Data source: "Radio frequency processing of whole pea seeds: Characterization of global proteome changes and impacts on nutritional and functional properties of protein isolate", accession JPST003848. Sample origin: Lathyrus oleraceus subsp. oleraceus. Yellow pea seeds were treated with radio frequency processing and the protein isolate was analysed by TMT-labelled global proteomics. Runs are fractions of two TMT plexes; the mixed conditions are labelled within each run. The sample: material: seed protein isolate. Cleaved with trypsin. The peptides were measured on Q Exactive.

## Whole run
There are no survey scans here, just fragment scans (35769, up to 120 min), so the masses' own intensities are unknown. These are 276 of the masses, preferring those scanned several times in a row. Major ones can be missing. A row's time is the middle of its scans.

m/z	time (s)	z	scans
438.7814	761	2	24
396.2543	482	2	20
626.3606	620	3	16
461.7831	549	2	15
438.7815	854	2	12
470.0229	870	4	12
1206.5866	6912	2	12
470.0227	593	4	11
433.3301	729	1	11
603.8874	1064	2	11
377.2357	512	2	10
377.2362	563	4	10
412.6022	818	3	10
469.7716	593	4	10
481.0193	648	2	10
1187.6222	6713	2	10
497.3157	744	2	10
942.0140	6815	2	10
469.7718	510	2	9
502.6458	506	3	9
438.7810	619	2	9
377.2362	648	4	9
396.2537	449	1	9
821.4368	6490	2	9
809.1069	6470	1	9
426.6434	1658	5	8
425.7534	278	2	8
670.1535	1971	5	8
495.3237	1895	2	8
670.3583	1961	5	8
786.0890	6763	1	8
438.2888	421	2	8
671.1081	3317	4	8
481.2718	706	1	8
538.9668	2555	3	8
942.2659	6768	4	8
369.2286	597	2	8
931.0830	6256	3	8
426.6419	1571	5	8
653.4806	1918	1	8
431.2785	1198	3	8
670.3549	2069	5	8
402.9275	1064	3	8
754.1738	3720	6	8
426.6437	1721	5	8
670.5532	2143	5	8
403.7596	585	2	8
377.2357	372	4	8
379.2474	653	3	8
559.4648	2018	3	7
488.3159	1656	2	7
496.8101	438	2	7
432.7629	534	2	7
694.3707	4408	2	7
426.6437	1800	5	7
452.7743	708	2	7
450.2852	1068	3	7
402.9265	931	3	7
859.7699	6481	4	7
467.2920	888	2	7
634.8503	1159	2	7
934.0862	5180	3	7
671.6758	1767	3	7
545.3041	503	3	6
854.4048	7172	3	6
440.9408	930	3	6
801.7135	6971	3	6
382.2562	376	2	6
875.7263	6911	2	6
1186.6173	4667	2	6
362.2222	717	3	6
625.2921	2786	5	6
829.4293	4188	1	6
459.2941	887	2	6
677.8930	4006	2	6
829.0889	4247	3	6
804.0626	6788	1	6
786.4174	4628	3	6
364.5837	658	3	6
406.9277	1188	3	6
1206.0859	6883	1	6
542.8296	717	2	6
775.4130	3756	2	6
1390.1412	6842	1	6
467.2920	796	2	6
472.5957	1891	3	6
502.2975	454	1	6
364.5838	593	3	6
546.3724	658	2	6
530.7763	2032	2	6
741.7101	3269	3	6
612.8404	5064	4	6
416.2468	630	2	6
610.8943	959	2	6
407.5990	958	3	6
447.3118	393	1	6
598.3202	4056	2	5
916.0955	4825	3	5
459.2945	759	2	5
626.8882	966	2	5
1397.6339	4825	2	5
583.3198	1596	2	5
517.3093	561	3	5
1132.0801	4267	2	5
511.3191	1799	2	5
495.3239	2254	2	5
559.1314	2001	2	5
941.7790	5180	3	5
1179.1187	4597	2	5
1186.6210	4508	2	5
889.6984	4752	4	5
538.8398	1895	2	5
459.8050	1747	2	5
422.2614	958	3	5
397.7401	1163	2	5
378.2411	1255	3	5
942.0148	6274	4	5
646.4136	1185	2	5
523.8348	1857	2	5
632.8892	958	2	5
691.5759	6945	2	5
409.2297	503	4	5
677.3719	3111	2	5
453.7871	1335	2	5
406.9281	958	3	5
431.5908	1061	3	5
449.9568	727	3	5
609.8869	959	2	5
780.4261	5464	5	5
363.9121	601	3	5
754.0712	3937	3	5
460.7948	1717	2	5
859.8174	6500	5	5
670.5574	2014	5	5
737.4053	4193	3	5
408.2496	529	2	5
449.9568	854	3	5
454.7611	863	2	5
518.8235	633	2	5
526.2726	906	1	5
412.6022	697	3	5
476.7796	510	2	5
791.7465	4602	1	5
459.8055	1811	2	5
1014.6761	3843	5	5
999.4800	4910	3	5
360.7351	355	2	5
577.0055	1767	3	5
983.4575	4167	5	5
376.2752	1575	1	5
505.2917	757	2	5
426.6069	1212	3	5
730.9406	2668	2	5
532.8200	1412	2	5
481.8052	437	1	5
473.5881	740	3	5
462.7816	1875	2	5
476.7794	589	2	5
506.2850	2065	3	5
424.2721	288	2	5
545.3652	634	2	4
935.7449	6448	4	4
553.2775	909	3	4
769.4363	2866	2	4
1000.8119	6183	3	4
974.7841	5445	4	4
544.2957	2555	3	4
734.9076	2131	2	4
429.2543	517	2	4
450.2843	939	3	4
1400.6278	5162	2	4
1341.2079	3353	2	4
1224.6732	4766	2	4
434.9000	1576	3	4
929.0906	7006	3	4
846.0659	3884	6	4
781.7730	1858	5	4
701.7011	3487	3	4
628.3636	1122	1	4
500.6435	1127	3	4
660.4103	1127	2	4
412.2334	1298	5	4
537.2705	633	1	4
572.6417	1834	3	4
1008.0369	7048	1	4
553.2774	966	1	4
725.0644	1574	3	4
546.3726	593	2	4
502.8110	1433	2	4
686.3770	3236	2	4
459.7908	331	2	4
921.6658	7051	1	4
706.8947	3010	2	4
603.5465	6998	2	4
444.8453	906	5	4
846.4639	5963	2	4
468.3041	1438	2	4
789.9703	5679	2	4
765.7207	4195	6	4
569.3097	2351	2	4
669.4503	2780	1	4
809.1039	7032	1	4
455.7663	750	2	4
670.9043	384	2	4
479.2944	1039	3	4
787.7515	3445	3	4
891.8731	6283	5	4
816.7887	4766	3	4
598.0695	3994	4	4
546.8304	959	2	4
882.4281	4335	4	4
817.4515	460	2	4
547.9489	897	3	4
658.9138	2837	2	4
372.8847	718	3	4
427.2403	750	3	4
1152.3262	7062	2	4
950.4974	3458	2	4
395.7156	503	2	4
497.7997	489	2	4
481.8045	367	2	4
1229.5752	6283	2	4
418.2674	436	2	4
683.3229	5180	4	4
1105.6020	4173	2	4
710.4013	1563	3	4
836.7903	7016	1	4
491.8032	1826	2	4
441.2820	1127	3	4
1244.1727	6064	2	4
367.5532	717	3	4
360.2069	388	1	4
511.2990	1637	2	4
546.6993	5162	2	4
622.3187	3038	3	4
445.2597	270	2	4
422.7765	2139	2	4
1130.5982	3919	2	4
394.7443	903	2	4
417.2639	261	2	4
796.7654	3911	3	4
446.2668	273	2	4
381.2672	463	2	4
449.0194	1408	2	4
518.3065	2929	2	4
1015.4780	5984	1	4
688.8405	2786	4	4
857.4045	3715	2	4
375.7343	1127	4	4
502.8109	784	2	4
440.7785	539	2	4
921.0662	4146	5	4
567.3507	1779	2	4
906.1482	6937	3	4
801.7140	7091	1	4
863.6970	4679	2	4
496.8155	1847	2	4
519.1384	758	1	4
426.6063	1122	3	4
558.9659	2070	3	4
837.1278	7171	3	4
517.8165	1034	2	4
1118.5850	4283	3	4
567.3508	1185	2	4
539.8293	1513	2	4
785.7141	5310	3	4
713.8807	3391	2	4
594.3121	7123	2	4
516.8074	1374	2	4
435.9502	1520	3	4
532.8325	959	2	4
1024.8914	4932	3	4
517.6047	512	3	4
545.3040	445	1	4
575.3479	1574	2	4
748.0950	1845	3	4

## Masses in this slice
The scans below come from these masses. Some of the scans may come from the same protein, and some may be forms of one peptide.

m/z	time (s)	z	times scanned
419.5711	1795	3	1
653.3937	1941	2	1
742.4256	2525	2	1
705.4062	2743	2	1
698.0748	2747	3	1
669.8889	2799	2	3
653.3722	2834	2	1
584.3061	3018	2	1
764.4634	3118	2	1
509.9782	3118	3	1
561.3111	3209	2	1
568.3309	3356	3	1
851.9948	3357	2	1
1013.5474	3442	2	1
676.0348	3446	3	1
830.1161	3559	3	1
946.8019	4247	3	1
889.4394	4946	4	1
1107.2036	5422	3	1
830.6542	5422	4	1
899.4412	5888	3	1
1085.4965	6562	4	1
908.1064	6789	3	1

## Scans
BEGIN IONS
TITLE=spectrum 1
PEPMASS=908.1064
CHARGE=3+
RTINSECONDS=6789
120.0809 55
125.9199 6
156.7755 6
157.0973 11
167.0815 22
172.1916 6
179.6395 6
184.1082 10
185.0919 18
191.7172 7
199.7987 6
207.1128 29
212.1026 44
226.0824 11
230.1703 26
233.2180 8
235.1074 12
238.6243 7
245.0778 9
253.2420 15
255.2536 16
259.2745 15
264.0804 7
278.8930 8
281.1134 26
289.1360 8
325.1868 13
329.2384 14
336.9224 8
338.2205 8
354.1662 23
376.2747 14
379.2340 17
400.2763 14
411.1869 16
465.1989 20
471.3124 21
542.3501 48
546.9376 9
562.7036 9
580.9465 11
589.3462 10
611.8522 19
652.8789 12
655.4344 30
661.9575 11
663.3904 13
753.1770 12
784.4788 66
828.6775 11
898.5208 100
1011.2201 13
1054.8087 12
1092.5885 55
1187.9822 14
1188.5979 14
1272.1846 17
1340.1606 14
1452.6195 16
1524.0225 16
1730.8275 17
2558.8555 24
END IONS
Assigned peaks:
281.1134  y2 +FD
465.1989  y4 +PS
329.2384  b1 +[+229.1629]-V
400.2763  b2 +A
471.3124  b3 +A
542.3501  b4 +A
655.4344  b5 +L
784.4788  b6 +E
898.5208  b7 +N
1092.5885  b9-NH3
325.1868  internal-PNL
120.0809  Imm-F
230.1703  cleaved tag
Best candidate: [+229.1629]-VAAALENPNLVEMVDEC[+45.9877]LAPSFD
ID confidence: probable, 90%
From: Protein ae7 (KIW84_024061, A0A9D5BCH1)

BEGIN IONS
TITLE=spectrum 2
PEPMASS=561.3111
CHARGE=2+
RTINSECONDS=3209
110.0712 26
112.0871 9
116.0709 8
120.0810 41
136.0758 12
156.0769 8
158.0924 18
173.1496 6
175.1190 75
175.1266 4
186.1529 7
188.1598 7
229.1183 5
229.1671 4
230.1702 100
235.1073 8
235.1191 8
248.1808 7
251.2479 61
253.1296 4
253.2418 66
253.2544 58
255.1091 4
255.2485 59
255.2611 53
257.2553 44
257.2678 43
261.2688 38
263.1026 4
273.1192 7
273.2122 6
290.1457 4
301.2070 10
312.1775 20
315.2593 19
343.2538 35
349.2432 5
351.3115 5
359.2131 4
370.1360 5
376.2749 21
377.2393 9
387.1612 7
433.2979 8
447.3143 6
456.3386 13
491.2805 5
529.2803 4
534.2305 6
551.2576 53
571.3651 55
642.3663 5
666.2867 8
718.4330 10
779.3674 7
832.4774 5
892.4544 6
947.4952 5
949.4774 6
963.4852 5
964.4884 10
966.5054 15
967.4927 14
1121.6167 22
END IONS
Assigned peaks:
175.1190  y1 +R
290.1457  y2 +D
551.2576  y4 +FN
666.2867  y5 +D
779.3674  y6 +L
343.2538  b1 +[+229.1629]-L
456.3386  b2 +L
571.3651  b3 +D
718.4330  b4 +F
832.4774  b5 +N
947.4952  b6 +D
158.0924  y1-NH3
273.1192  y2-NH3
387.1612  y3-NH3
534.2305  y4-NH3
315.2593  a1
1121.6167  parent
112.0871  Imm-R-NH3
120.0810  Imm-F
230.1702  cleaved tag
Best candidate: [+229.1629]-LLDFNDR
ID confidence: secure, 99%
From: Isocitrate lyase (KIW84_036284, A0A9D4Y552)

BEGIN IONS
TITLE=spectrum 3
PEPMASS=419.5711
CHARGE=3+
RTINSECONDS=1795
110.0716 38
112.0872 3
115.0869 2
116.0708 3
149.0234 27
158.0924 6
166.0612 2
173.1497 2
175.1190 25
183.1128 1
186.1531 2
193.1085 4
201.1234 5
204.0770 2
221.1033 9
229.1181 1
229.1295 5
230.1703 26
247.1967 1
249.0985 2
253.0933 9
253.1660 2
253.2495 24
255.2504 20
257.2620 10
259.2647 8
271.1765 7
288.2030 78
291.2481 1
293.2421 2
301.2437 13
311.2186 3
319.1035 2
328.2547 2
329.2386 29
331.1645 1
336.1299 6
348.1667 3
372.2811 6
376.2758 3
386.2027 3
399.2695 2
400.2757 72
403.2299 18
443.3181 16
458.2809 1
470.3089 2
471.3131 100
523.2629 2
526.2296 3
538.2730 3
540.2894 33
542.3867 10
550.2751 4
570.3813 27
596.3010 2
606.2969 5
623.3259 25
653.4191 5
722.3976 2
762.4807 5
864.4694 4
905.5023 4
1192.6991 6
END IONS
Assigned peaks:
175.1190  y1 +R
288.2030  y2 +L
403.2299  y3 +D
540.2894  y4 +H
329.2386  b1 +[+229.1629]-V
400.2757  b2 +A
471.3131  b3 +A
570.3813  b4 +V
158.0924  y1-NH3
271.1765  y2-NH3
386.2027  y3-NH3
523.2629  y4-NH3
623.3259  y5-CH4SO
722.3976  y6-CH4SO
864.4694  y8-CH4SO
653.4191  b5-CH4SO
905.5023  b7-CH4SO
301.2437  a1
372.2811  a2
443.3181  a3
542.3867  a4
201.1234  internal-DL-CO
229.1181  internal-DL
253.0933  internal-HD
110.0716  Imm-H
112.0872  Imm-R-NH3
230.1703  cleaved tag
Best candidate: [+229.1629]-VAAVM[+15.9949]HDLR
ID confidence: secure, 99%
From: Major facilitator superfamily (MFS) profile domain-containing protein (KIW84_012097, A0A9D5BGL9)

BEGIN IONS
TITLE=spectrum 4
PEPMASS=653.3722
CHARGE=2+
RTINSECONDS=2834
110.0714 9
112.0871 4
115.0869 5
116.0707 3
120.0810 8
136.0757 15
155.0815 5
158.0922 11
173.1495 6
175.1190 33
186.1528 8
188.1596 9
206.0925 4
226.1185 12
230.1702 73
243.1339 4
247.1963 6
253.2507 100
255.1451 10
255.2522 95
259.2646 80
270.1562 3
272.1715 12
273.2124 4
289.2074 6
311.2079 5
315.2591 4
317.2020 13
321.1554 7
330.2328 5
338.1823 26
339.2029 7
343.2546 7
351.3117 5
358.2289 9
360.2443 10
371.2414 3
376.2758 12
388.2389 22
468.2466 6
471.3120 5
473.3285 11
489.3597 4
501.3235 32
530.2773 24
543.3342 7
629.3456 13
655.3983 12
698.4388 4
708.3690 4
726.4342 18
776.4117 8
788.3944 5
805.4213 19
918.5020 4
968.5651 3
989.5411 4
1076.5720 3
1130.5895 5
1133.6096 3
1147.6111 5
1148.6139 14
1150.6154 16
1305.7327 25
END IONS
Assigned peaks:
175.1190  y1 +R
338.1823  y2 +Y
708.3690  y6
805.4213  y7 +P
918.5020  y8 +L
989.5411  y9 +A
317.2020  b1 +[+229.1629]-S
388.2389  b2 +A
501.3235  b3 +L
655.3983  b5 +PG
726.4342  b6 +A
968.5651  b8 +LE
158.0922  y1-NH3
321.1554  y2-NH3
788.3944  y7-NH3
289.2074  a1
360.2443  a2
473.3285  a3
698.4388  a6
1305.7327  parent
226.1185  internal-PGA
339.2029  internal-ALPG
468.2466  internal-PGALE
112.0871  Imm-R-NH3
136.0757  Imm-Y
230.1702  cleaved tag
Best candidate: [+229.1629]-SALPGALEYR
ID confidence: secure, 99%
From: Uncharacterized protein (KIW84_041558, A0A9D4XBU1)

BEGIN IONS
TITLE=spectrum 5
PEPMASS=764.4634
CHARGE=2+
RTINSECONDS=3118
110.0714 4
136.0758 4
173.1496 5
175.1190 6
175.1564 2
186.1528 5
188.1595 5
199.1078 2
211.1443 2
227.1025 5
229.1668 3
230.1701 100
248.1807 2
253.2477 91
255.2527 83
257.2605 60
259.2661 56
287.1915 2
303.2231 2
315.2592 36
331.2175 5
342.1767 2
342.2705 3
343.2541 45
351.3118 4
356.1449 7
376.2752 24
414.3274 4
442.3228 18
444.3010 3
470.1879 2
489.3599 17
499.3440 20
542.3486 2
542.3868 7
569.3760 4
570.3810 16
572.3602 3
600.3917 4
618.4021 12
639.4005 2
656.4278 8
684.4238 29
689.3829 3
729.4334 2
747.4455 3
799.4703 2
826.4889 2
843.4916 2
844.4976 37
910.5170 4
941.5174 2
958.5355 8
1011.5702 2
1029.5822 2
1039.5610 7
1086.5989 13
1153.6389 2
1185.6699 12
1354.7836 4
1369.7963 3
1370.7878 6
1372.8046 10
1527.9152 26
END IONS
Assigned peaks:
376.2752  y1 +K[+229.1629]
489.3599  y2 +L
618.4021  y3 +E
747.4455  y4 +E
844.4976  y5 +P
958.5355  y6 +N
1029.5822  y7 +A
1086.5989  y8 +G
1185.6699  y9 +V
343.2541  b1 +[+229.1629]-I
442.3228  b2 +V
499.3440  b3 +G
570.3810  b4 +A
684.4238  b5 +N
910.5170  b7 +PE
1039.5610  b8 +E
600.3917  y3-H2O
729.4334  y4-H2O
826.4889  y5-H2O
941.5174  y6-NH3
1011.5702  y7-H2O
315.2592  a1
414.3274  a2
542.3868  a4
656.4278  a5
1527.9152  parent
342.1767  internal-VGAN
356.1449  internal-PEE
470.1879  internal-NPEE
230.1701  cleaved tag
Best candidate: [+229.1629]-IVGANPEELK[+229.1629]
ID confidence: secure, 99%
From: Thioredoxin-like protein cxxs1 (KIW84_015597, A0A9D5H0M8)

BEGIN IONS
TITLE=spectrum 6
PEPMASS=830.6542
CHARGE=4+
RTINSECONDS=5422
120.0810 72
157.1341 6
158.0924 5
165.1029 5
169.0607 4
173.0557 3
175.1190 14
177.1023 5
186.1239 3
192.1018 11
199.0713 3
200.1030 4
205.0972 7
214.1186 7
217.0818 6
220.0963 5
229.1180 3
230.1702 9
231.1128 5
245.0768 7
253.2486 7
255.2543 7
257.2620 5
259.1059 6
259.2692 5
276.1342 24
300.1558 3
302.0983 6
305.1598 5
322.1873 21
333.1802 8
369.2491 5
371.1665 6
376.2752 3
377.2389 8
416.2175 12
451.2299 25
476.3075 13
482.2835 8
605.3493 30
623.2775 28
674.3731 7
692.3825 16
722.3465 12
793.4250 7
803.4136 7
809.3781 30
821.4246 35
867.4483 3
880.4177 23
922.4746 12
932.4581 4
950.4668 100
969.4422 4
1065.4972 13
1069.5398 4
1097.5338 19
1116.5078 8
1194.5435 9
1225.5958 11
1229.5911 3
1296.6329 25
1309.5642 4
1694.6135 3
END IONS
Assigned peaks:
175.1190  y1 +R
322.1873  y2 +F
451.2299  y3 +E
623.2775  y5 +GD
722.3465  y6 +V
809.3781  y7 +S
880.4177  y8 +A
1065.4972  y10 +GQ
1194.5435  y11 +E
1309.5642  y12 +D
377.2389  b1 +[+229.1629]-F
476.3075  b2 +V
605.3493  b3 +E
692.3825  b4 +S
821.4246  b5 +E
950.4668  b6 +E
1097.5338  b7 +F
1225.5958  b8 +Q
1296.6329  b9 +A
158.0924  y1-NH3
305.1598  y2-NH3
674.3731  b4-H2O
803.4136  b5-H2O
932.4581  b6-H2O
793.4250  a5
922.4746  a6
1069.5398  a7
173.0557  internal-GD
177.1023  internal-GF-CO
186.1239  internal-NV-CO
199.0713  internal-ES-H2O
200.1030  internal-QA
205.0972  internal-GF
214.1186  internal-NV
217.0818  internal-ES
229.1180  internal-VE
245.0768  internal-DE
276.1342  internal-FQ
300.1558  internal-ALD
302.0983  internal-DEG
120.0810  Imm-F
230.1702  cleaved tag
Best candidate: [+229.1629]-FVESEEFQALNVGFALDEGQASVGDEFR
ID confidence: secure, 99%
From: N-acyl-aliphatic-L-amino acid amidohydrolase (KIW84_022447, A0A9D4YAH0)

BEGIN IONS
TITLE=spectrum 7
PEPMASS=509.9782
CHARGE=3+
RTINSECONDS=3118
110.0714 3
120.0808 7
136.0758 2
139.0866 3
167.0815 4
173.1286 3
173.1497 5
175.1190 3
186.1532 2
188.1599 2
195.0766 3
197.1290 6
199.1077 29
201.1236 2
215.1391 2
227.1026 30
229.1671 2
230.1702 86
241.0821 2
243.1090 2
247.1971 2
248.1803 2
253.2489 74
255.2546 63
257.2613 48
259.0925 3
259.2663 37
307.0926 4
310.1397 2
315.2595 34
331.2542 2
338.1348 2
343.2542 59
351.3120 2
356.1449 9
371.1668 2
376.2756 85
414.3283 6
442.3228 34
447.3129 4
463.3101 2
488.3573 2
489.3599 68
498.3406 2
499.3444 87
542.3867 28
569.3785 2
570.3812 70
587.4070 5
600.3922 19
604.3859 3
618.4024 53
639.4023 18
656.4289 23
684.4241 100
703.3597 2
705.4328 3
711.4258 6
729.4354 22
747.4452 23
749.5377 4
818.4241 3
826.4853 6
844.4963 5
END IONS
The same neutral mass as scan 5, in a different charge state and at about the same time. Recurring here: scan 5's b3, b4, b5, y1, y2, y3, y4 and y5.
Assigned peaks:
376.2756  y1 +K[+229.1629]
489.3599  y2 +L
618.4024  y3 +E
747.4452  y4 +E
844.4963  y5 +P
343.2542  b1 +[+229.1629]-I
442.3228  b2 +V
499.3444  b3 +G
570.3812  b4 +A
684.4241  b5 +N
600.3922  y3-H2O
729.4354  y4-H2O
826.4853  y5-H2O
315.2595  a1
414.3283  a2
542.3867  a4
656.4289  a5
199.1077  internal-PE-CO
227.1026  internal-PE
241.0821  internal-EE-H2O
243.1090  internal-GAN
259.0925  internal-EE
338.1348  internal-PEE-H2O
356.1449  internal-PEE
230.1702  cleaved tag
Best candidate: [+229.1629]-IVGANPEELK[+229.1629]
ID confidence: secure, 99%
From: Thioredoxin-like protein cxxs1 (KIW84_015597, A0A9D5H0M8)

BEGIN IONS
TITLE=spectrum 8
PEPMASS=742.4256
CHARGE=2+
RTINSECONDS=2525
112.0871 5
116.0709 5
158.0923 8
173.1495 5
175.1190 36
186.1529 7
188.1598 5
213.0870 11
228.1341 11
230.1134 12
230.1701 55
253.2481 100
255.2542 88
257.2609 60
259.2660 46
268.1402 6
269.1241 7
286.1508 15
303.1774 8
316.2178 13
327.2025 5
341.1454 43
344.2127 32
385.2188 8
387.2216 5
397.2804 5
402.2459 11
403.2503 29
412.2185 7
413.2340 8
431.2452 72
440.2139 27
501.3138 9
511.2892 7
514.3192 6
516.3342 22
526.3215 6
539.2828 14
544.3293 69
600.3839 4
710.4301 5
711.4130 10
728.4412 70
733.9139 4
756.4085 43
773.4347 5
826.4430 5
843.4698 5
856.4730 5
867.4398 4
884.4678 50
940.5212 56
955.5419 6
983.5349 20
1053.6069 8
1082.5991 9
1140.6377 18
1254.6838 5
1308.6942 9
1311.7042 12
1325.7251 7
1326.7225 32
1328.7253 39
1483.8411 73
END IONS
Assigned peaks:
175.1190  y1 +R
303.1774  y2 +Q
402.2459  y3 +V
501.3138  y4 +V
600.3839  y5 +V
728.4412  y6 +Q
843.4698  y7 +D
940.5212  y8 +P
1053.6069  y9 +L
1140.6377  y10 +S
344.2127  b1 +[+229.1629]-N
431.2452  b2 +S
544.3293  b3 +L
756.4085  b5 +PD
884.4678  b6 +Q
983.5349  b7 +V
1082.5991  b8 +V
158.0923  y1-NH3
286.1508  y2-NH3
385.2188  y3-NH3
711.4130  y6-NH3
826.4430  y7-NH3
413.2340  b2-H2O
526.3215  b3-H2O
867.4398  b6-NH3
316.2178  a1
403.2503  a2
516.3342  a3
856.4730  a6
955.5419  a7
733.9139  parent-NH3^2+
1483.8411  parent
213.0870  internal-PD
228.1341  internal-QV
327.2025  internal-QVV
341.1454  internal-PDQ
440.2139  internal-PDQV
539.2828  internal-PDQVV
112.0871  Imm-R-NH3
230.1701  cleaved tag
Best candidate: [+229.1629]-NSLPDQVVVQR
ID confidence: secure, 99%
From: Eukaryotic translation initiation factor 6 (EIF6, A0A9D5BJV4)

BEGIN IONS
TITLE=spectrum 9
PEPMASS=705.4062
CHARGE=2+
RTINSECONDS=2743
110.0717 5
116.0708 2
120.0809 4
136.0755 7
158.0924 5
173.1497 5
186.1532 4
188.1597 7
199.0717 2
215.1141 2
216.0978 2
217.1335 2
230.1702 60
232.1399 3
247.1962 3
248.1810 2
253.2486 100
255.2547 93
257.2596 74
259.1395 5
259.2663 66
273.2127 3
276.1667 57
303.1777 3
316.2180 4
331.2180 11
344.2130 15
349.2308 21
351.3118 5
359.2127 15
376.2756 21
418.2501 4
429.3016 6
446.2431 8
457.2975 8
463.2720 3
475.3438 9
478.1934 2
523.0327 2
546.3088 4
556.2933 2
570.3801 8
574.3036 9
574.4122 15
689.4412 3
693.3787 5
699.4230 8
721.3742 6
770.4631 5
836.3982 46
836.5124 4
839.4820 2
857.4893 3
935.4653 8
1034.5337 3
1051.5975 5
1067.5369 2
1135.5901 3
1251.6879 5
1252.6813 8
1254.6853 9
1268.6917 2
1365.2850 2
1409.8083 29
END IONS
Assigned peaks:
376.2756  y1 +K[+229.1629]
475.3438  y2 +V
574.4122  y3 +V
689.4412  y4 +D
836.5124  y5 +F
1051.5975  y7 +SQ
359.2127  b1 +[+229.1629]-E
446.2431  b2 +S
574.3036  b3 +Q
721.3742  b4 +F
836.3982  b5 +D
935.4653  b6 +V
1034.5337  b7 +V
556.2933  b3-H2O
331.2180  a1
418.2501  a2
546.3088  a3
693.3787  a4
1409.8083  parent
478.1934  internal-SQFD
120.0809  Imm-F
230.1702  cleaved tag
Best candidate: [+229.1629]-ESQFDVVK[+229.1629]
ID confidence: secure, 99%
From: N-acyl-aliphatic-L-amino acid amidohydrolase (KIW84_022447, A0A9D4YAH0)

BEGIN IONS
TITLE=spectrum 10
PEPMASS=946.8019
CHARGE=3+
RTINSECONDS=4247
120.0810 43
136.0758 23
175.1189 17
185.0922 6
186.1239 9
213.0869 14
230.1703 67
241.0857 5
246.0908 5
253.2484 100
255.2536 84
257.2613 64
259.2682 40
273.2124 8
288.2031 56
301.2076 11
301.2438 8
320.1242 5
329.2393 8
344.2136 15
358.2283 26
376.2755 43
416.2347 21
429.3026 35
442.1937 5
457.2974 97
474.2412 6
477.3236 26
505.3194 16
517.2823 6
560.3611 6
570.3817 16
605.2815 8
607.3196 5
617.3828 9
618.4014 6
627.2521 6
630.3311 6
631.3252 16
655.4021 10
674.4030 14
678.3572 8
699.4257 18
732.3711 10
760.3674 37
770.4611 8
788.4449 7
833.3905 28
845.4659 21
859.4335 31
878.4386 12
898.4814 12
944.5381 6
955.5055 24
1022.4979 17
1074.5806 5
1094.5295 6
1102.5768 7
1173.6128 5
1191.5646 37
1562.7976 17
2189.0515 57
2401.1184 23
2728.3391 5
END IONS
Assigned peaks:
175.1189  y1 +R
288.2031  y2 +L
607.3196  y5 +GFD
678.3572  y6 +A
878.4386  y8 +AE
1191.5646  y11 +PSE
301.2076  b1 +[+229.1629]-A
358.2283  b2 +G
457.2974  b3 +V
655.4021  b5 +PT
898.4814  b7 +QD
955.5055  b8 +G
1102.5768  b9 +F
1173.6128  b10 +A
273.2124  a1
429.3026  a3
1074.5806  a9
320.1242  internal-DGF
442.1937  internal-PTQD
120.0810  Imm-F
230.1703  cleaved tag
Best candidate: [+229.1629]-AGVPTQDGFAMNVQPSEAEAGFDLR isolated at M+2
ID confidence: probable, 95%
From: N-acyl-aliphatic-L-amino acid amidohydrolase (KIW84_022447, A0A9D4YAH0)

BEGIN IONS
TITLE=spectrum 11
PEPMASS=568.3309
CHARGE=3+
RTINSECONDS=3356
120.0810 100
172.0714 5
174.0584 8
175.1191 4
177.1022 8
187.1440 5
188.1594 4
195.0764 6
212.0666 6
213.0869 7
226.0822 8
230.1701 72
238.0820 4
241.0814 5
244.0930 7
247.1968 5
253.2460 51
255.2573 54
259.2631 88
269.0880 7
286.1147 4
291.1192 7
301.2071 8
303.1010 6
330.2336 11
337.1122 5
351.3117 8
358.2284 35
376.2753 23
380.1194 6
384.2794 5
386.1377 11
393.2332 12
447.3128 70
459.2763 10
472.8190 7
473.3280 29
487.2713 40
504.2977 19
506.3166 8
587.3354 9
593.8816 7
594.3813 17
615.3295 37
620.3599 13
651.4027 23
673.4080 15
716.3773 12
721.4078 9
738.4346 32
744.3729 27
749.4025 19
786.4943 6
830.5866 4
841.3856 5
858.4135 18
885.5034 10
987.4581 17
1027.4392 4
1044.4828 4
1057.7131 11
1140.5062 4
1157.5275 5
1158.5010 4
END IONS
Assigned peaks:
376.2753  y1 +K[+229.1629]
473.3280  y2 +P
830.5866  y3 +K[+229.1629]
472.8190  y4^2+ +N
1057.7131  y5 +L
593.8816  y6^2+ +E
174.0584  b1 +[+42.0106]-M
303.1010  b2 +E
386.1377  b3-H2O
230.1701  cleaved tag
Best candidate: [+42.0106]-METIELNK[+229.1629]PK[+229.1629]
ID confidence: probable, 90%
From: Thioredoxin-like protein cxxs1 (KIW84_015597, A0A9D5H0M8)

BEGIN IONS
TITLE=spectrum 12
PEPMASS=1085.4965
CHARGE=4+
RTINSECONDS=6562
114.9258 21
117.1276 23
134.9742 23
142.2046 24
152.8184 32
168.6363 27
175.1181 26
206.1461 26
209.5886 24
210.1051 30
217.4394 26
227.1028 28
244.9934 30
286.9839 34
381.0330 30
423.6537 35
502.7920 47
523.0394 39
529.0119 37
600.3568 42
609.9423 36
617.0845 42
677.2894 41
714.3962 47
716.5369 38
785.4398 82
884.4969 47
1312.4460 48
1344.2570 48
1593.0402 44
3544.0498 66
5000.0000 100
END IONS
Assigned peaks:
175.1181  y1 +R
600.3568  b4
714.3962  b5 +N
785.4398  b6 +A
884.4969  b7 +V
Best candidate: [+229.1629]-AVAENAVQQSGSGSASDDLLDELC[+45.9877]C[+45.9877]NESLASEYLEMLR
ID confidence: uncertain, 60%
From: Ubiquitin-like domain-containing protein (KIW84_060017, A0A9D4VZP3), if the peptide is right

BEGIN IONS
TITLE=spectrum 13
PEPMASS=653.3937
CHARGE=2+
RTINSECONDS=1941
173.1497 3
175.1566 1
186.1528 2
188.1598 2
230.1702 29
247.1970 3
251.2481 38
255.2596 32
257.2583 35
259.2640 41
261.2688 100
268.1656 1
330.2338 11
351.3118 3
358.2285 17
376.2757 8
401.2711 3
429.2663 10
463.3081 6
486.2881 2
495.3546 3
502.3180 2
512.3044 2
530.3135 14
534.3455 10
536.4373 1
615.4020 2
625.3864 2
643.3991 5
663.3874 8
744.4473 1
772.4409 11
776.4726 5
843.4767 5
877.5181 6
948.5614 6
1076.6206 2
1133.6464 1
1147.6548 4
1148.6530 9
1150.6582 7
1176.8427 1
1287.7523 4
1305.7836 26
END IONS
Assigned peaks:
376.2757  y1 +K[+229.1629]
463.3081  y2 +S
534.3455  y3 +A
663.3874  y4 +E
776.4726  y5 +I
877.5181  y6 +T
948.5614  y7 +A
358.2285  b1 +[+229.1629]-Q
429.2663  b2 +A
530.3135  b3 +T
643.3991  b4 +I
772.4409  b5 +E
843.4767  b6 +A
512.3044  b3-H2O
625.3864  b4-H2O
330.2338  a1
401.2711  a2
502.3180  a3
615.4020  a4
744.4473  a5
1305.7836  parent
230.1702  cleaved tag
Best candidate: [+229.1629]-QATIEASK[+229.1629]
ID confidence: secure, 99%
From: Glycine-rich protein (KIW84_020940, A0A9D5B8M5)

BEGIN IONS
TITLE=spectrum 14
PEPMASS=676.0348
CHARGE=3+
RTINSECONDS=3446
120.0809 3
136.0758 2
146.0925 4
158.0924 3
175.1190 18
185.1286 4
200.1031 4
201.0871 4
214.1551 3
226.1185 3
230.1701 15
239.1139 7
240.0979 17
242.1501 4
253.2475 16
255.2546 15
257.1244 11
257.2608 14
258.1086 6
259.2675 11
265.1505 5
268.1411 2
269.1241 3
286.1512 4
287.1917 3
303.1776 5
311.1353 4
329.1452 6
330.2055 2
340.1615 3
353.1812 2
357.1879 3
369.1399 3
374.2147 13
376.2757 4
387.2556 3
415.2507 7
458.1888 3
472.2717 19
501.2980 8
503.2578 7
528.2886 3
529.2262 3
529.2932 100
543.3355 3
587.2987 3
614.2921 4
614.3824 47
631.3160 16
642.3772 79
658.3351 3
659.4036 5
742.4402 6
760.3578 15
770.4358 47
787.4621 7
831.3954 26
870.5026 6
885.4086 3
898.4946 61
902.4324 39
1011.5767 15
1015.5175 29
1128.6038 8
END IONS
Assigned peaks:
175.1190  y1 +R
303.1776  y2 +Q
374.2147  y3 +A
503.2578  y4 +E
631.3160  y5 +Q
760.3578  y6 +E
831.3954  y7 +A
902.4324  y8 +A
1015.5175  y9 +L
1128.6038  y10 +L
287.1917  b1 +[+229.1629]-G
415.2507  b2 +Q
472.2717  b3 +G
529.2932  b4 +G
642.3772  b5 +I
770.4358  b6 +Q
898.4946  b7 +Q
1011.5767  b8 +L
158.0924  y1-NH3
286.1512  y2-NH3
357.1879  y3-NH3
614.2921  y5-NH3
885.4086  y8-NH3
387.2556  a2
501.2980  a4
614.3824  a5
742.4402  a6
870.5026  a7
185.1286  internal-LA
200.1031  internal-AQ
201.0871  internal-AE
214.1551  internal-IQ-CO
240.0979  internal-EQ-H2O
242.1501  internal-IQ
257.1244  internal-QQ
258.1086  internal-EQ
311.1353  internal-AEQ-H2O
329.1452  internal-AEQ
458.1888  internal-AEQE
230.1701  cleaved tag
Best candidate: [+229.1629]-GQGGIQQLLAAEQEAQR
ID confidence: secure, 99%
From: V-type proton ATPase subunit G (KIW84_061941, A0A9D4W3V5)

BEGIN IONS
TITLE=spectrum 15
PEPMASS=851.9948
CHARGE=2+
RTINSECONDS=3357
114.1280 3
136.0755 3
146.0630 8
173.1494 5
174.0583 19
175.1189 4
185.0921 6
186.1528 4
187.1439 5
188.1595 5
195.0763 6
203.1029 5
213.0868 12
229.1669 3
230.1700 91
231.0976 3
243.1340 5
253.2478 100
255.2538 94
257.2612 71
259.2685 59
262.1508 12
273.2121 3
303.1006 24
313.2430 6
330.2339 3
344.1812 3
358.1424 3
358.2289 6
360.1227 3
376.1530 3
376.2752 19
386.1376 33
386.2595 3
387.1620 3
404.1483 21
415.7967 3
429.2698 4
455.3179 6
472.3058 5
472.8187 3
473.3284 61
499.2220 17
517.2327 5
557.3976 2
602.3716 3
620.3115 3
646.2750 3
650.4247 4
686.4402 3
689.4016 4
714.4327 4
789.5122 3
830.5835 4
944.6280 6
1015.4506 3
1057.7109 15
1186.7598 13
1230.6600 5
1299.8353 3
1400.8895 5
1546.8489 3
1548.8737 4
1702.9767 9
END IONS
Same neutral mass as scan 11, in a different charge state and at about the same time. The peaks in common include scan 11's b1, b2, y1, y2, y3 and y5.
Assigned peaks:
376.2752  y1 +K[+229.1629]
473.3284  y2 +P
830.5835  y3 +K[+229.1629]
944.6280  y4 +N
1057.7109  y5 +L
1186.7598  y6 +E
1299.8353  y7 +I
650.4247  y7^2+
1400.8895  y8 +T
174.0583  b1 +[+42.0106]-M
303.1006  b2 +E
404.1483  b3 +T
517.2327  b4 +I
646.2750  b5 +E
1230.6600  b8 +LNK[+229.1629]
455.3179  y2-H2O
386.1376  b3-H2O
499.2220  b4-H2O
146.0630  a1
376.1530  a3
1702.9767  parent
344.1812  internal-ETI
714.4327  internal-ELNK[+229.1629]
230.1700  cleaved tag
Best candidate: [+42.0106]-METIELNK[+229.1629]PK[+229.1629]
ID confidence: secure, 99%
From: Thioredoxin-like protein cxxs1 (KIW84_015597, A0A9D5H0M8)

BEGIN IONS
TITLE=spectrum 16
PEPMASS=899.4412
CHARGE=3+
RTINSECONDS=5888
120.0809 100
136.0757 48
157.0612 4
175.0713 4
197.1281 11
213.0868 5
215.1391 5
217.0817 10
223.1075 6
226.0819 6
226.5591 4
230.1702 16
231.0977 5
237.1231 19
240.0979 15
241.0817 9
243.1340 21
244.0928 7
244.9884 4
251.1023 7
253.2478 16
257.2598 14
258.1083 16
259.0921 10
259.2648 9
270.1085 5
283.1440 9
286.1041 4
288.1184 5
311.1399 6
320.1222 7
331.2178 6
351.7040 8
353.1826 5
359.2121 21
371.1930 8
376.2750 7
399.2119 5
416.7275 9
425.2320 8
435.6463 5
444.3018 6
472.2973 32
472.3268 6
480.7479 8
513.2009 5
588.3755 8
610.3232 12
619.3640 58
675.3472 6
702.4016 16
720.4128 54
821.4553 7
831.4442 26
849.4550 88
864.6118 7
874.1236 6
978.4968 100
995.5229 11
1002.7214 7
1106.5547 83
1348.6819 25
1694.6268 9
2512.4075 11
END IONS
Assigned peaks:
237.1231  y2 +FA
359.2121  b1 +[+229.1629]-E
472.2973  b2 +L
619.3640  b3 +F
720.4128  b4 +T
849.4550  b5 +E
978.4968  b6 +E
1106.5547  b7 +Q
1348.6819  b9 +LE
702.4016  b4-H2O
831.4442  b5-H2O
331.2178  a1
444.3018  a2
821.4553  a5
157.0612  internal-SS-H2O
175.0713  internal-SS
213.0868  internal-TE-H2O
215.1391  internal-LE-CO
217.0817  internal-DT
223.1075  internal-SY-CO
231.0977  internal-TE
240.0979  internal-EQ-H2O
241.0817  internal-EE-H2O
243.1340  internal-LE
251.1023  internal-SY
258.1083  internal-EQ
259.0921  internal-EE
270.1085  internal-ADT-H2O
283.1440  internal-YF-CO
288.1184  internal-ADT
311.1399  internal-YF
353.1826  internal-EQL-H2O
371.1930  internal-EQL
120.0809  Imm-F
136.0757  Imm-Y
230.1702  cleaved tag
Best candidate: [+229.1629]-ELFTEEQLEILADTSSSSSYFA
ID confidence: probable, 90%
From: Proteasome activator subunit 4 (KIW84_054632, A0A9D4WVV0)

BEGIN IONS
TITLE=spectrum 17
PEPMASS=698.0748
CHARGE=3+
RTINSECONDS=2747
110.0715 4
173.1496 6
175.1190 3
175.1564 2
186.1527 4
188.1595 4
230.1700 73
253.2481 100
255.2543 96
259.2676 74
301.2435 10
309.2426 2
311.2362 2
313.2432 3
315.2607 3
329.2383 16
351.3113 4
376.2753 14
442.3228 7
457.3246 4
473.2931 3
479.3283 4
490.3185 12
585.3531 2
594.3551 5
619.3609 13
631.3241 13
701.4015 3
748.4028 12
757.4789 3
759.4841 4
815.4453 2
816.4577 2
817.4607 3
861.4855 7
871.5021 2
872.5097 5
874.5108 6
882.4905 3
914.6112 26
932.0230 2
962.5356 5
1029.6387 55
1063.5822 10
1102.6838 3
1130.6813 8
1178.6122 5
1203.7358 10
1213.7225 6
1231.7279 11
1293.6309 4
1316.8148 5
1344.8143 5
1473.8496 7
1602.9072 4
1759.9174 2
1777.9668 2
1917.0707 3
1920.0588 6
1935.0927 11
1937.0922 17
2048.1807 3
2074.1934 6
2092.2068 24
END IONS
Assigned peaks:
376.2753  y1 +K[+229.1629]
490.3185  y2 +N
619.3609  y3 +E
748.4028  y4 +E
861.4855  y5 +L
962.5356  y6 +T
1063.5822  y7 +T
1178.6122  y8 +D
1293.6309  y9 +D
882.4905  y11^2+ +LK[+229.1629]
329.2383  b1 +[+229.1629]-V
442.3228  b2 +L
914.6112  b4 +K[+229.1629]D
1029.6387  b5 +D
1130.6813  b6 +T
1231.7279  b7 +T
1344.8143  b8 +L
1473.8496  b9 +E
1602.9072  b10 +E
473.2931  y2-NH3
1213.7225  b7-H2O
301.2435  a1
1102.6838  a6
1203.7358  a7
1316.8148  a8
2092.2068  parent
701.4015  internal-LK[+229.1629]DD
230.1700  cleaved tag
Best candidate: [+229.1629]-VLK[+229.1629]DDTTLEENK[+229.1629]
ID confidence: secure, 99%
From: Ubiquitin receptor RAD23 (KIW84_066126, A0A9D4WIP7)

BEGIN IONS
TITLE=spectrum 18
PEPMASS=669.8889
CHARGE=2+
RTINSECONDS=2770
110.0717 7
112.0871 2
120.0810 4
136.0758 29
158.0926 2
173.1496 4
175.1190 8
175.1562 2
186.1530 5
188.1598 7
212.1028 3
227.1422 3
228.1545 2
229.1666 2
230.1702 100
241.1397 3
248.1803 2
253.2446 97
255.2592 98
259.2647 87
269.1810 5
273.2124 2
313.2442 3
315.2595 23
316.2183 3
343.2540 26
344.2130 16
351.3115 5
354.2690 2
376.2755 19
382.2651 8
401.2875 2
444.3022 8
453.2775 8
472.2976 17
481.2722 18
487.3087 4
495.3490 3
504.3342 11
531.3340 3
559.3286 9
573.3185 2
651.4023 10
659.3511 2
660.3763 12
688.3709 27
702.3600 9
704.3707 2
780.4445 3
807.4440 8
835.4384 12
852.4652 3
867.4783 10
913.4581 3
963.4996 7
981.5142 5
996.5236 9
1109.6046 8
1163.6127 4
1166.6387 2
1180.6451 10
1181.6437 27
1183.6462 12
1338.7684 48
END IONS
Assigned peaks:
376.2755  y1 +K[+229.1629]
504.3342  y2 +Q
651.4023  y3 +F
780.4445  y4 +E
867.4783  y5 +S
996.5236  y6 +E
343.2540  b1 +[+229.1629]-L
472.2976  b2 +E
559.3286  b3 +S
688.3709  b4 +E
835.4384  b5 +F
963.4996  b6 +Q
487.3087  y2-NH3
315.2595  a1
444.3022  a2
531.3340  a3
660.3763  a4
807.4440  a5
1338.7684  parent
120.0810  Imm-F
230.1702  cleaved tag
Best candidate: [+229.1629]-LESEFQK[+229.1629]
ID confidence: secure, 98%
From: V-type proton ATPase subunit G (KIW84_061941, A0A9D4W3V5)

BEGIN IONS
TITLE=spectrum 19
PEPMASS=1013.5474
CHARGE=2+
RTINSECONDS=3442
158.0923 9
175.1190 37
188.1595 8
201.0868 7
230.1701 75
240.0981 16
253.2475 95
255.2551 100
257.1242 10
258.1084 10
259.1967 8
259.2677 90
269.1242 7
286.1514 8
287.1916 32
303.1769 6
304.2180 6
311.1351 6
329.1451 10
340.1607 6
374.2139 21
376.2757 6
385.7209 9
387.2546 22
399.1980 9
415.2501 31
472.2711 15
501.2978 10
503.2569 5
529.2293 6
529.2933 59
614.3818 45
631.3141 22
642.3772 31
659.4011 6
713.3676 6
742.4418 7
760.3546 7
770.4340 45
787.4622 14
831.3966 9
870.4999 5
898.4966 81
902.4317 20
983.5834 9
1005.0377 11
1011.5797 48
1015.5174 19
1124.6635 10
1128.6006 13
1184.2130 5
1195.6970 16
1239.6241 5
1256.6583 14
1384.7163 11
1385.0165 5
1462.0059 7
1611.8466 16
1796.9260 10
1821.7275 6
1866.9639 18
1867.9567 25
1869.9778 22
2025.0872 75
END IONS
Same neutral mass as scan 14, in a different charge state and at about the same time. Shared peaks include that scan's y3, y4, y5, y6, y7, y8, y9 and y10.
Assigned peaks:
175.1190  y1 +R
303.1769  y2 +Q
374.2139  y3 +A
503.2569  y4 +E
631.3141  y5 +Q
760.3546  y6 +E
831.3966  y7 +A
902.4317  y8 +A
1015.5174  y9 +L
1128.6006  y10 +L
1256.6583  y11 +Q
1384.7163  y12 +Q
1611.8466  y15 +GGI
287.1916  b1 +[+229.1629]-G
415.2501  b2 +Q
472.2711  b3 +G
529.2933  b4 +G
642.3772  b5 +I
770.4340  b6 +Q
898.4966  b7 +Q
1011.5797  b8 +L
1124.6635  b9 +L
1195.6970  b10 +A
158.0923  y1-NH3
286.1514  y2-NH3
1239.6241  y11-NH3
259.1967  a1
387.2546  a2
501.2978  a4
614.3818  a5
742.4418  a6
870.4999  a7
983.5834  a8
1005.0377  parent-NH3^2+
201.0868  internal-AE
240.0981  internal-EQ-H2O
257.1242  internal-QQ
258.1084  internal-EQ
311.1351  internal-AEQ-H2O
329.1451  internal-AEQ
230.1701  cleaved tag
Best candidate: [+229.1629]-GQGGIQQLLAAEQEAQR
ID confidence: secure, 99%
From: V-type proton ATPase subunit G (KIW84_061941, A0A9D4W3V5)

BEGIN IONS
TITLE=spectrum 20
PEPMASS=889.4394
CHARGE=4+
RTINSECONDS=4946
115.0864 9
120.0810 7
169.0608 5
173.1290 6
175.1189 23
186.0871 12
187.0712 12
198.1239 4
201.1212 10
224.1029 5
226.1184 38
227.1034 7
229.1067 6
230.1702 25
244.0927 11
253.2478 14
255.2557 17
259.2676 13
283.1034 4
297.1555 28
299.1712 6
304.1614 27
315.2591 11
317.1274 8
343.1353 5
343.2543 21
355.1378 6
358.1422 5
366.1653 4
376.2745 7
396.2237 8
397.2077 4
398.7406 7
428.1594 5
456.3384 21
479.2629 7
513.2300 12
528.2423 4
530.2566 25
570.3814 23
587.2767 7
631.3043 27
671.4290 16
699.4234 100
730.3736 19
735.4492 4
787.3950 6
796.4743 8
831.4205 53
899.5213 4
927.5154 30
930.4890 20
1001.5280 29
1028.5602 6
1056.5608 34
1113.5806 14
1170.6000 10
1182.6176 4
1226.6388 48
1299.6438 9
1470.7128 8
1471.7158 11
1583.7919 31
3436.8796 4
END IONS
Assigned peaks:
175.1189  y1 +R
304.1614  y2 +E
530.2566  y4 +PE
631.3043  y5 +T
730.3736  y6 +V
831.4205  y7 +T
930.4890  y8 +V
1001.5280  y9 +A
1226.6388  y11 +PQ
1471.7158  y14 +GGM
343.2543  b1 +[+229.1629]-L
456.3384  b2 +I
570.3814  b3 +N
699.4234  b4 +E
796.4743  b5 +P
927.5154  b6 +M
1056.5608  b7 +E
1113.5806  b8 +G
1170.6000  b9 +G
1299.6438  b10 +E
1470.7128  b12 +GN
1583.7919  b13 +L
513.2300  y4-NH3
315.2591  a1
671.4290  a4
899.5213  a6
1028.5602  a7
169.0608  internal-EG-H2O
173.1290  internal-VT-CO
186.0871  internal-GQ
187.0712  internal-EG
198.1239  internal-PQ-CO
201.1212  internal-VT
226.1184  internal-PQ
227.1034  internal-EP
244.0927  internal-NE
297.1555  internal-PQA
299.1712  internal-LGQ
317.1274  internal-GQM
358.1422  internal-EPM
396.2237  internal-PQAV
230.1702  cleaved tag
Best candidate: [+229.1629]-LINEPMEGGEGNLLGQMAGGMPQAVTVTPEER
ID confidence: secure, 99%
From: Ubiquitin receptor RAD23 (KIW84_066126, A0A9D4WIP7)

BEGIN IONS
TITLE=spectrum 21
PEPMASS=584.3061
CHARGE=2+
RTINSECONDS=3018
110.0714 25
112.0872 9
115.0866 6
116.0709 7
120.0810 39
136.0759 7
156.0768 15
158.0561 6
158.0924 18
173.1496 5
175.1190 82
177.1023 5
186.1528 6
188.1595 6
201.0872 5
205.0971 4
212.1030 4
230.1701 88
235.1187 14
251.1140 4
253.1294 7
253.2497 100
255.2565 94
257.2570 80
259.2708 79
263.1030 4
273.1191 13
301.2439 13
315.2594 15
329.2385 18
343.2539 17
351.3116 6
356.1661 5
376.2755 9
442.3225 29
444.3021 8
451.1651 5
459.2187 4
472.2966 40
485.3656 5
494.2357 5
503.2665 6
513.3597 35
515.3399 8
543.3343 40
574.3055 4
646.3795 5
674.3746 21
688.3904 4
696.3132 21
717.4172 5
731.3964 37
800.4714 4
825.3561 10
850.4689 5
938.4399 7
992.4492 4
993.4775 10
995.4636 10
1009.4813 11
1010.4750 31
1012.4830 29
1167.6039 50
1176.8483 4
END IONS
Assigned peaks:
175.1190  y1 +R
494.2357  y4 +GFD
696.3132  y6 +AM
825.3561  y7 +E
343.2539  b1 +[+229.1629]-L
472.2966  b2 +E
543.3343  b3 +A
674.3746  b4 +M
731.3964  b5 +G
158.0924  y1-NH3
273.1191  y2-NH3
315.2594  a1
444.3021  a2
515.3399  a3
646.3795  a4
1167.6039  parent
451.1651  internal-MGFD
112.0872  Imm-R-NH3
120.0810  Imm-F
230.1701  cleaved tag
Best candidate: [+229.1629]-LEAMGFDR
ID confidence: secure, 99%
From: Ubiquitin receptor RAD23 (KIW84_066126, A0A9D4WIP7)

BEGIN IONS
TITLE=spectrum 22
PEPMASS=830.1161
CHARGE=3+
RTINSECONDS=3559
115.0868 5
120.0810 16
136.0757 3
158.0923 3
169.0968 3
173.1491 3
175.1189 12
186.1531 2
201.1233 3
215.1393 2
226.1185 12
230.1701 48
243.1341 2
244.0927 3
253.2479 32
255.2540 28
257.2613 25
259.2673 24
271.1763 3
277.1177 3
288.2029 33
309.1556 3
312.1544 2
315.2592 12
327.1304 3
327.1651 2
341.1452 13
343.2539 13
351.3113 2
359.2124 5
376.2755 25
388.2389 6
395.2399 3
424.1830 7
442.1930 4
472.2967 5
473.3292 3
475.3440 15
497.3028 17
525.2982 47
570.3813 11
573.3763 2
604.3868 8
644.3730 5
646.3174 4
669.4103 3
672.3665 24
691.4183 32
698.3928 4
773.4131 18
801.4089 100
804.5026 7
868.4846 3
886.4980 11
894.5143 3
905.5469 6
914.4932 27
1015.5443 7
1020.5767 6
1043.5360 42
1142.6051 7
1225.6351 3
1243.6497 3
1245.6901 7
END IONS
Assigned peaks:
376.2755  y1 +K[+229.1629]
475.3440  y2 +V
604.3868  y3 +E
691.4183  y4 +S
804.5026  y5 +I
905.5469  y6 +T
1020.5767  y7 +D
1245.6901  y9 +PQ
388.2389  b2 +[+229.1629]-GT
525.2982  b3 +H
672.3665  b4 +F
801.4089  b5 +E
914.4932  b6 +I
1043.5360  b7 +E
1142.6051  b8 +V
1243.6497  b9 +T
1225.6351  b9-H2O
497.3028  a3
644.3730  a4
773.4131  a5
886.4980  a6
1015.5443  a7
201.1233  internal-VT
215.1393  internal-TI
226.1185  internal-PQ
243.1341  internal-EI
244.0927  internal-QD
277.1177  internal-FE
309.1556  internal-TPQ-H2O
327.1651  internal-TPQ
341.1452  internal-PQD
442.1930  internal-TPQD
120.0810  Imm-F
230.1701  cleaved tag
Best candidate: [+229.1629]-GTHFEIEVTPQDTISEVK[+229.1629]
ID confidence: secure, 99%
From: Ubiquitin receptor RAD23 (KIW84_066126, A0A9D4WIP7)

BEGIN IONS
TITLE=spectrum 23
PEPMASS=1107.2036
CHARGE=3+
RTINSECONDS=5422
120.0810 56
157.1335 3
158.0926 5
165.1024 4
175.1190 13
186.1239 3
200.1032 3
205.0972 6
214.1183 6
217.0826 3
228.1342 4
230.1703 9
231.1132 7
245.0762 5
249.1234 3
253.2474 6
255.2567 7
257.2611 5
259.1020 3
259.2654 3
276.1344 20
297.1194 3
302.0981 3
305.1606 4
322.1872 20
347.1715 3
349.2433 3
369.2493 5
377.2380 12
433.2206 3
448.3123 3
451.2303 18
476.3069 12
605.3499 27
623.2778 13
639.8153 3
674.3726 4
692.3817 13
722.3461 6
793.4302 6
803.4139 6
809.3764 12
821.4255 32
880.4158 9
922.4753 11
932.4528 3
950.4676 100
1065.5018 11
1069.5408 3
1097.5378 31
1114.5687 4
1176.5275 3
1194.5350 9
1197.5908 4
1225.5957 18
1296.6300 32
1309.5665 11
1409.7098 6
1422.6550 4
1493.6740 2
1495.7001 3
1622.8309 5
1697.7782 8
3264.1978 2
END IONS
Same neutral mass as scan 6, at another charge and at about the same time. Recurring here: scan 6's y3, y5, y6, y7, y8, y10, y11 and y12.
Assigned peaks:
175.1190  y1 +R
322.1872  y2 +F
451.2303  y3 +E
623.2778  y5 +GD
722.3461  y6 +V
809.3764  y7 +S
880.4158  y8 +A
1065.5018  y10 +GQ
1194.5350  y11 +E
1309.5665  y12 +D
1422.6550  y13 +L
1493.6740  y14 +A
1697.7782  y16 +GF
377.2380  b1 +[+229.1629]-F
476.3069  b2 +V
605.3499  b3 +E
692.3817  b4 +S
821.4255  b5 +E
950.4676  b6 +E
1097.5378  b7 +F
1225.5957  b8 +Q
1296.6300  b9 +A
1409.7098  b10 +L
1622.8309  b12 +NV
158.0926  y1-NH3
305.1606  y2-NH3
433.2206  y3-H2O
1176.5275  y11-H2O
674.3726  b4-H2O
803.4139  b5-H2O
932.4528  b6-H2O
349.2433  a1
448.3123  a2
793.4302  a5
922.4753  a6
1069.5408  a7
186.1239  internal-NV-CO
200.1032  internal-QA
205.0972  internal-GF
214.1183  internal-NV
217.0826  internal-ES
228.1342  internal-LN
245.0762  internal-DE
276.1344  internal-FQ
302.0981  internal-DEG
347.1715  internal-FQA
120.0810  Imm-F
230.1703  cleaved tag
Best candidate: [+229.1629]-FVESEEFQALNVGFALDEGQASVGDEFR
ID confidence: secure, 99%
From: N-acyl-aliphatic-L-amino acid amidohydrolase (KIW84_022447, A0A9D4YAH0)

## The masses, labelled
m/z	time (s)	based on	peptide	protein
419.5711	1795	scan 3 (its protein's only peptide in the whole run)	[+229.1629]-VAAVM[+15.9949]HDLR	Major facilitator superfamily (MFS) profile domain-containing protein (A0A9D5BGL9) (rests on one peptide)
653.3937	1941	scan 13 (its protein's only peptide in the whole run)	[+229.1629]-QATIEASK[+229.1629]	Glycine-rich protein (A0A9D5B8M5) (rests on one peptide)
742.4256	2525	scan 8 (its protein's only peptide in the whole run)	[+229.1629]-NSLPDQVVVQR	EIF6 (rests on one peptide)
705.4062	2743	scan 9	[+229.1629]-ESQFDVVK[+229.1629]	N-acyl-aliphatic-L-amino acid amidohydrolase (A0A9D4YAH0)
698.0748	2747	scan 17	[+229.1629]-VLK[+229.1629]DDTTLEENK[+229.1629]	Ubiquitin receptor RAD23 (A0A9D4WIP7)
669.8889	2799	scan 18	[+229.1629]-LESEFQK[+229.1629]	V-type proton ATPase subunit G (A0A9D4W3V5)
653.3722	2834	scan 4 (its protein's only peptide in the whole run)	[+229.1629]-SALPGALEYR	Uncharacterized protein (A0A9D4XBU1) (rests on one peptide)
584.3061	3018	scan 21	[+229.1629]-LEAMGFDR	Ubiquitin receptor RAD23 (A0A9D4WIP7)
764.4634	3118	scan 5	[+229.1629]-IVGANPEELK[+229.1629]	Thioredoxin-like protein cxxs1 (A0A9D5H0M8)
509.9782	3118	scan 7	[+229.1629]-IVGANPEELK[+229.1629]	Thioredoxin-like protein cxxs1 (A0A9D5H0M8)
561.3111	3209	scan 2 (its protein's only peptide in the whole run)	[+229.1629]-LLDFNDR	Isocitrate lyase (A0A9D4Y552) (rests on one peptide)
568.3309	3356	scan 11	[+42.0106]-METIELNK[+229.1629]PK[+229.1629]	Thioredoxin-like protein cxxs1 (A0A9D5H0M8)
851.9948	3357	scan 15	[+42.0106]-METIELNK[+229.1629]PK[+229.1629]	Thioredoxin-like protein cxxs1 (A0A9D5H0M8)
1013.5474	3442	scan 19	[+229.1629]-GQGGIQQLLAAEQEAQR	V-type proton ATPase subunit G (A0A9D4W3V5)
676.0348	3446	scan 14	[+229.1629]-GQGGIQQLLAAEQEAQR	V-type proton ATPase subunit G (A0A9D4W3V5)
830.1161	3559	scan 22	[+229.1629]-GTHFEIEVTPQDTISEVK[+229.1629]	Ubiquitin receptor RAD23 (A0A9D4WIP7)
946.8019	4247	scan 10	[+229.1629]-AGVPTQDGFAMNVQPSEAEAGFDLR isolated at M+2	N-acyl-aliphatic-L-amino acid amidohydrolase (A0A9D4YAH0)
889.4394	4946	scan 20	[+229.1629]-LINEPMEGGEGNLLGQMAGGMPQAVTVTPEER	Ubiquitin receptor RAD23 (A0A9D4WIP7)
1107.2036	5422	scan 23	[+229.1629]-FVESEEFQALNVGFALDEGQASVGDEFR	N-acyl-aliphatic-L-amino acid amidohydrolase (A0A9D4YAH0)
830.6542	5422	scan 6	[+229.1629]-FVESEEFQALNVGFALDEGQASVGDEFR	N-acyl-aliphatic-L-amino acid amidohydrolase (A0A9D4YAH0)
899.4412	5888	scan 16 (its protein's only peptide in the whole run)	[+229.1629]-ELFTEEQLEILADTSSSSSYFA	Proteasome activator subunit 4 (A0A9D4WVV0) (rests on one peptide)
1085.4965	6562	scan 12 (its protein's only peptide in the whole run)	[+229.1629]-AVAENAVQQSGSGSASDDLLDELC[+45.9877]C[+45.9877]NESLASEYLEMLR (uncertain)	Ubiquitin-like domain-containing protein (A0A9D4VZP3), if the peptide is right (rests on one peptide)
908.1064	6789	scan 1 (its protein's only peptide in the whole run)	[+229.1629]-VAAALENPNLVEMVDEC[+45.9877]LAPSFD	Protein ae7 (A0A9D5BCH1) (rests on one peptide)

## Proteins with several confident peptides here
- Scans 5, 7, 11 and 15: 2 peptides of Thioredoxin-like protein cxxs1 (KIW84_015597, A0A9D5H0M8). These scans cover residues 1-10 and 102-111 of its 126 residues.
- Scans 6, 9, 10 and 23: 3 peptides of N-acyl-aliphatic-L-amino acid amidohydrolase (KIW84_022447, A0A9D4YAH0). These scans cover residues 202-229, 275-282 and 301-325 of its 462 residues.
- Scans 14, 18 and 19: 2 peptides of V-type proton ATPase subunit G (KIW84_061941, A0A9D4W3V5). These scans cover residues 6-22 and 53-59 of its 110 residues.
- Scans 17, 20, 21 and 22: 4 peptides of Ubiquitin receptor RAD23 (KIW84_066126, A0A9D4WIP7). These scans cover residues 10-27, 52-63, 333-364 and 370-377 of its 408 residues.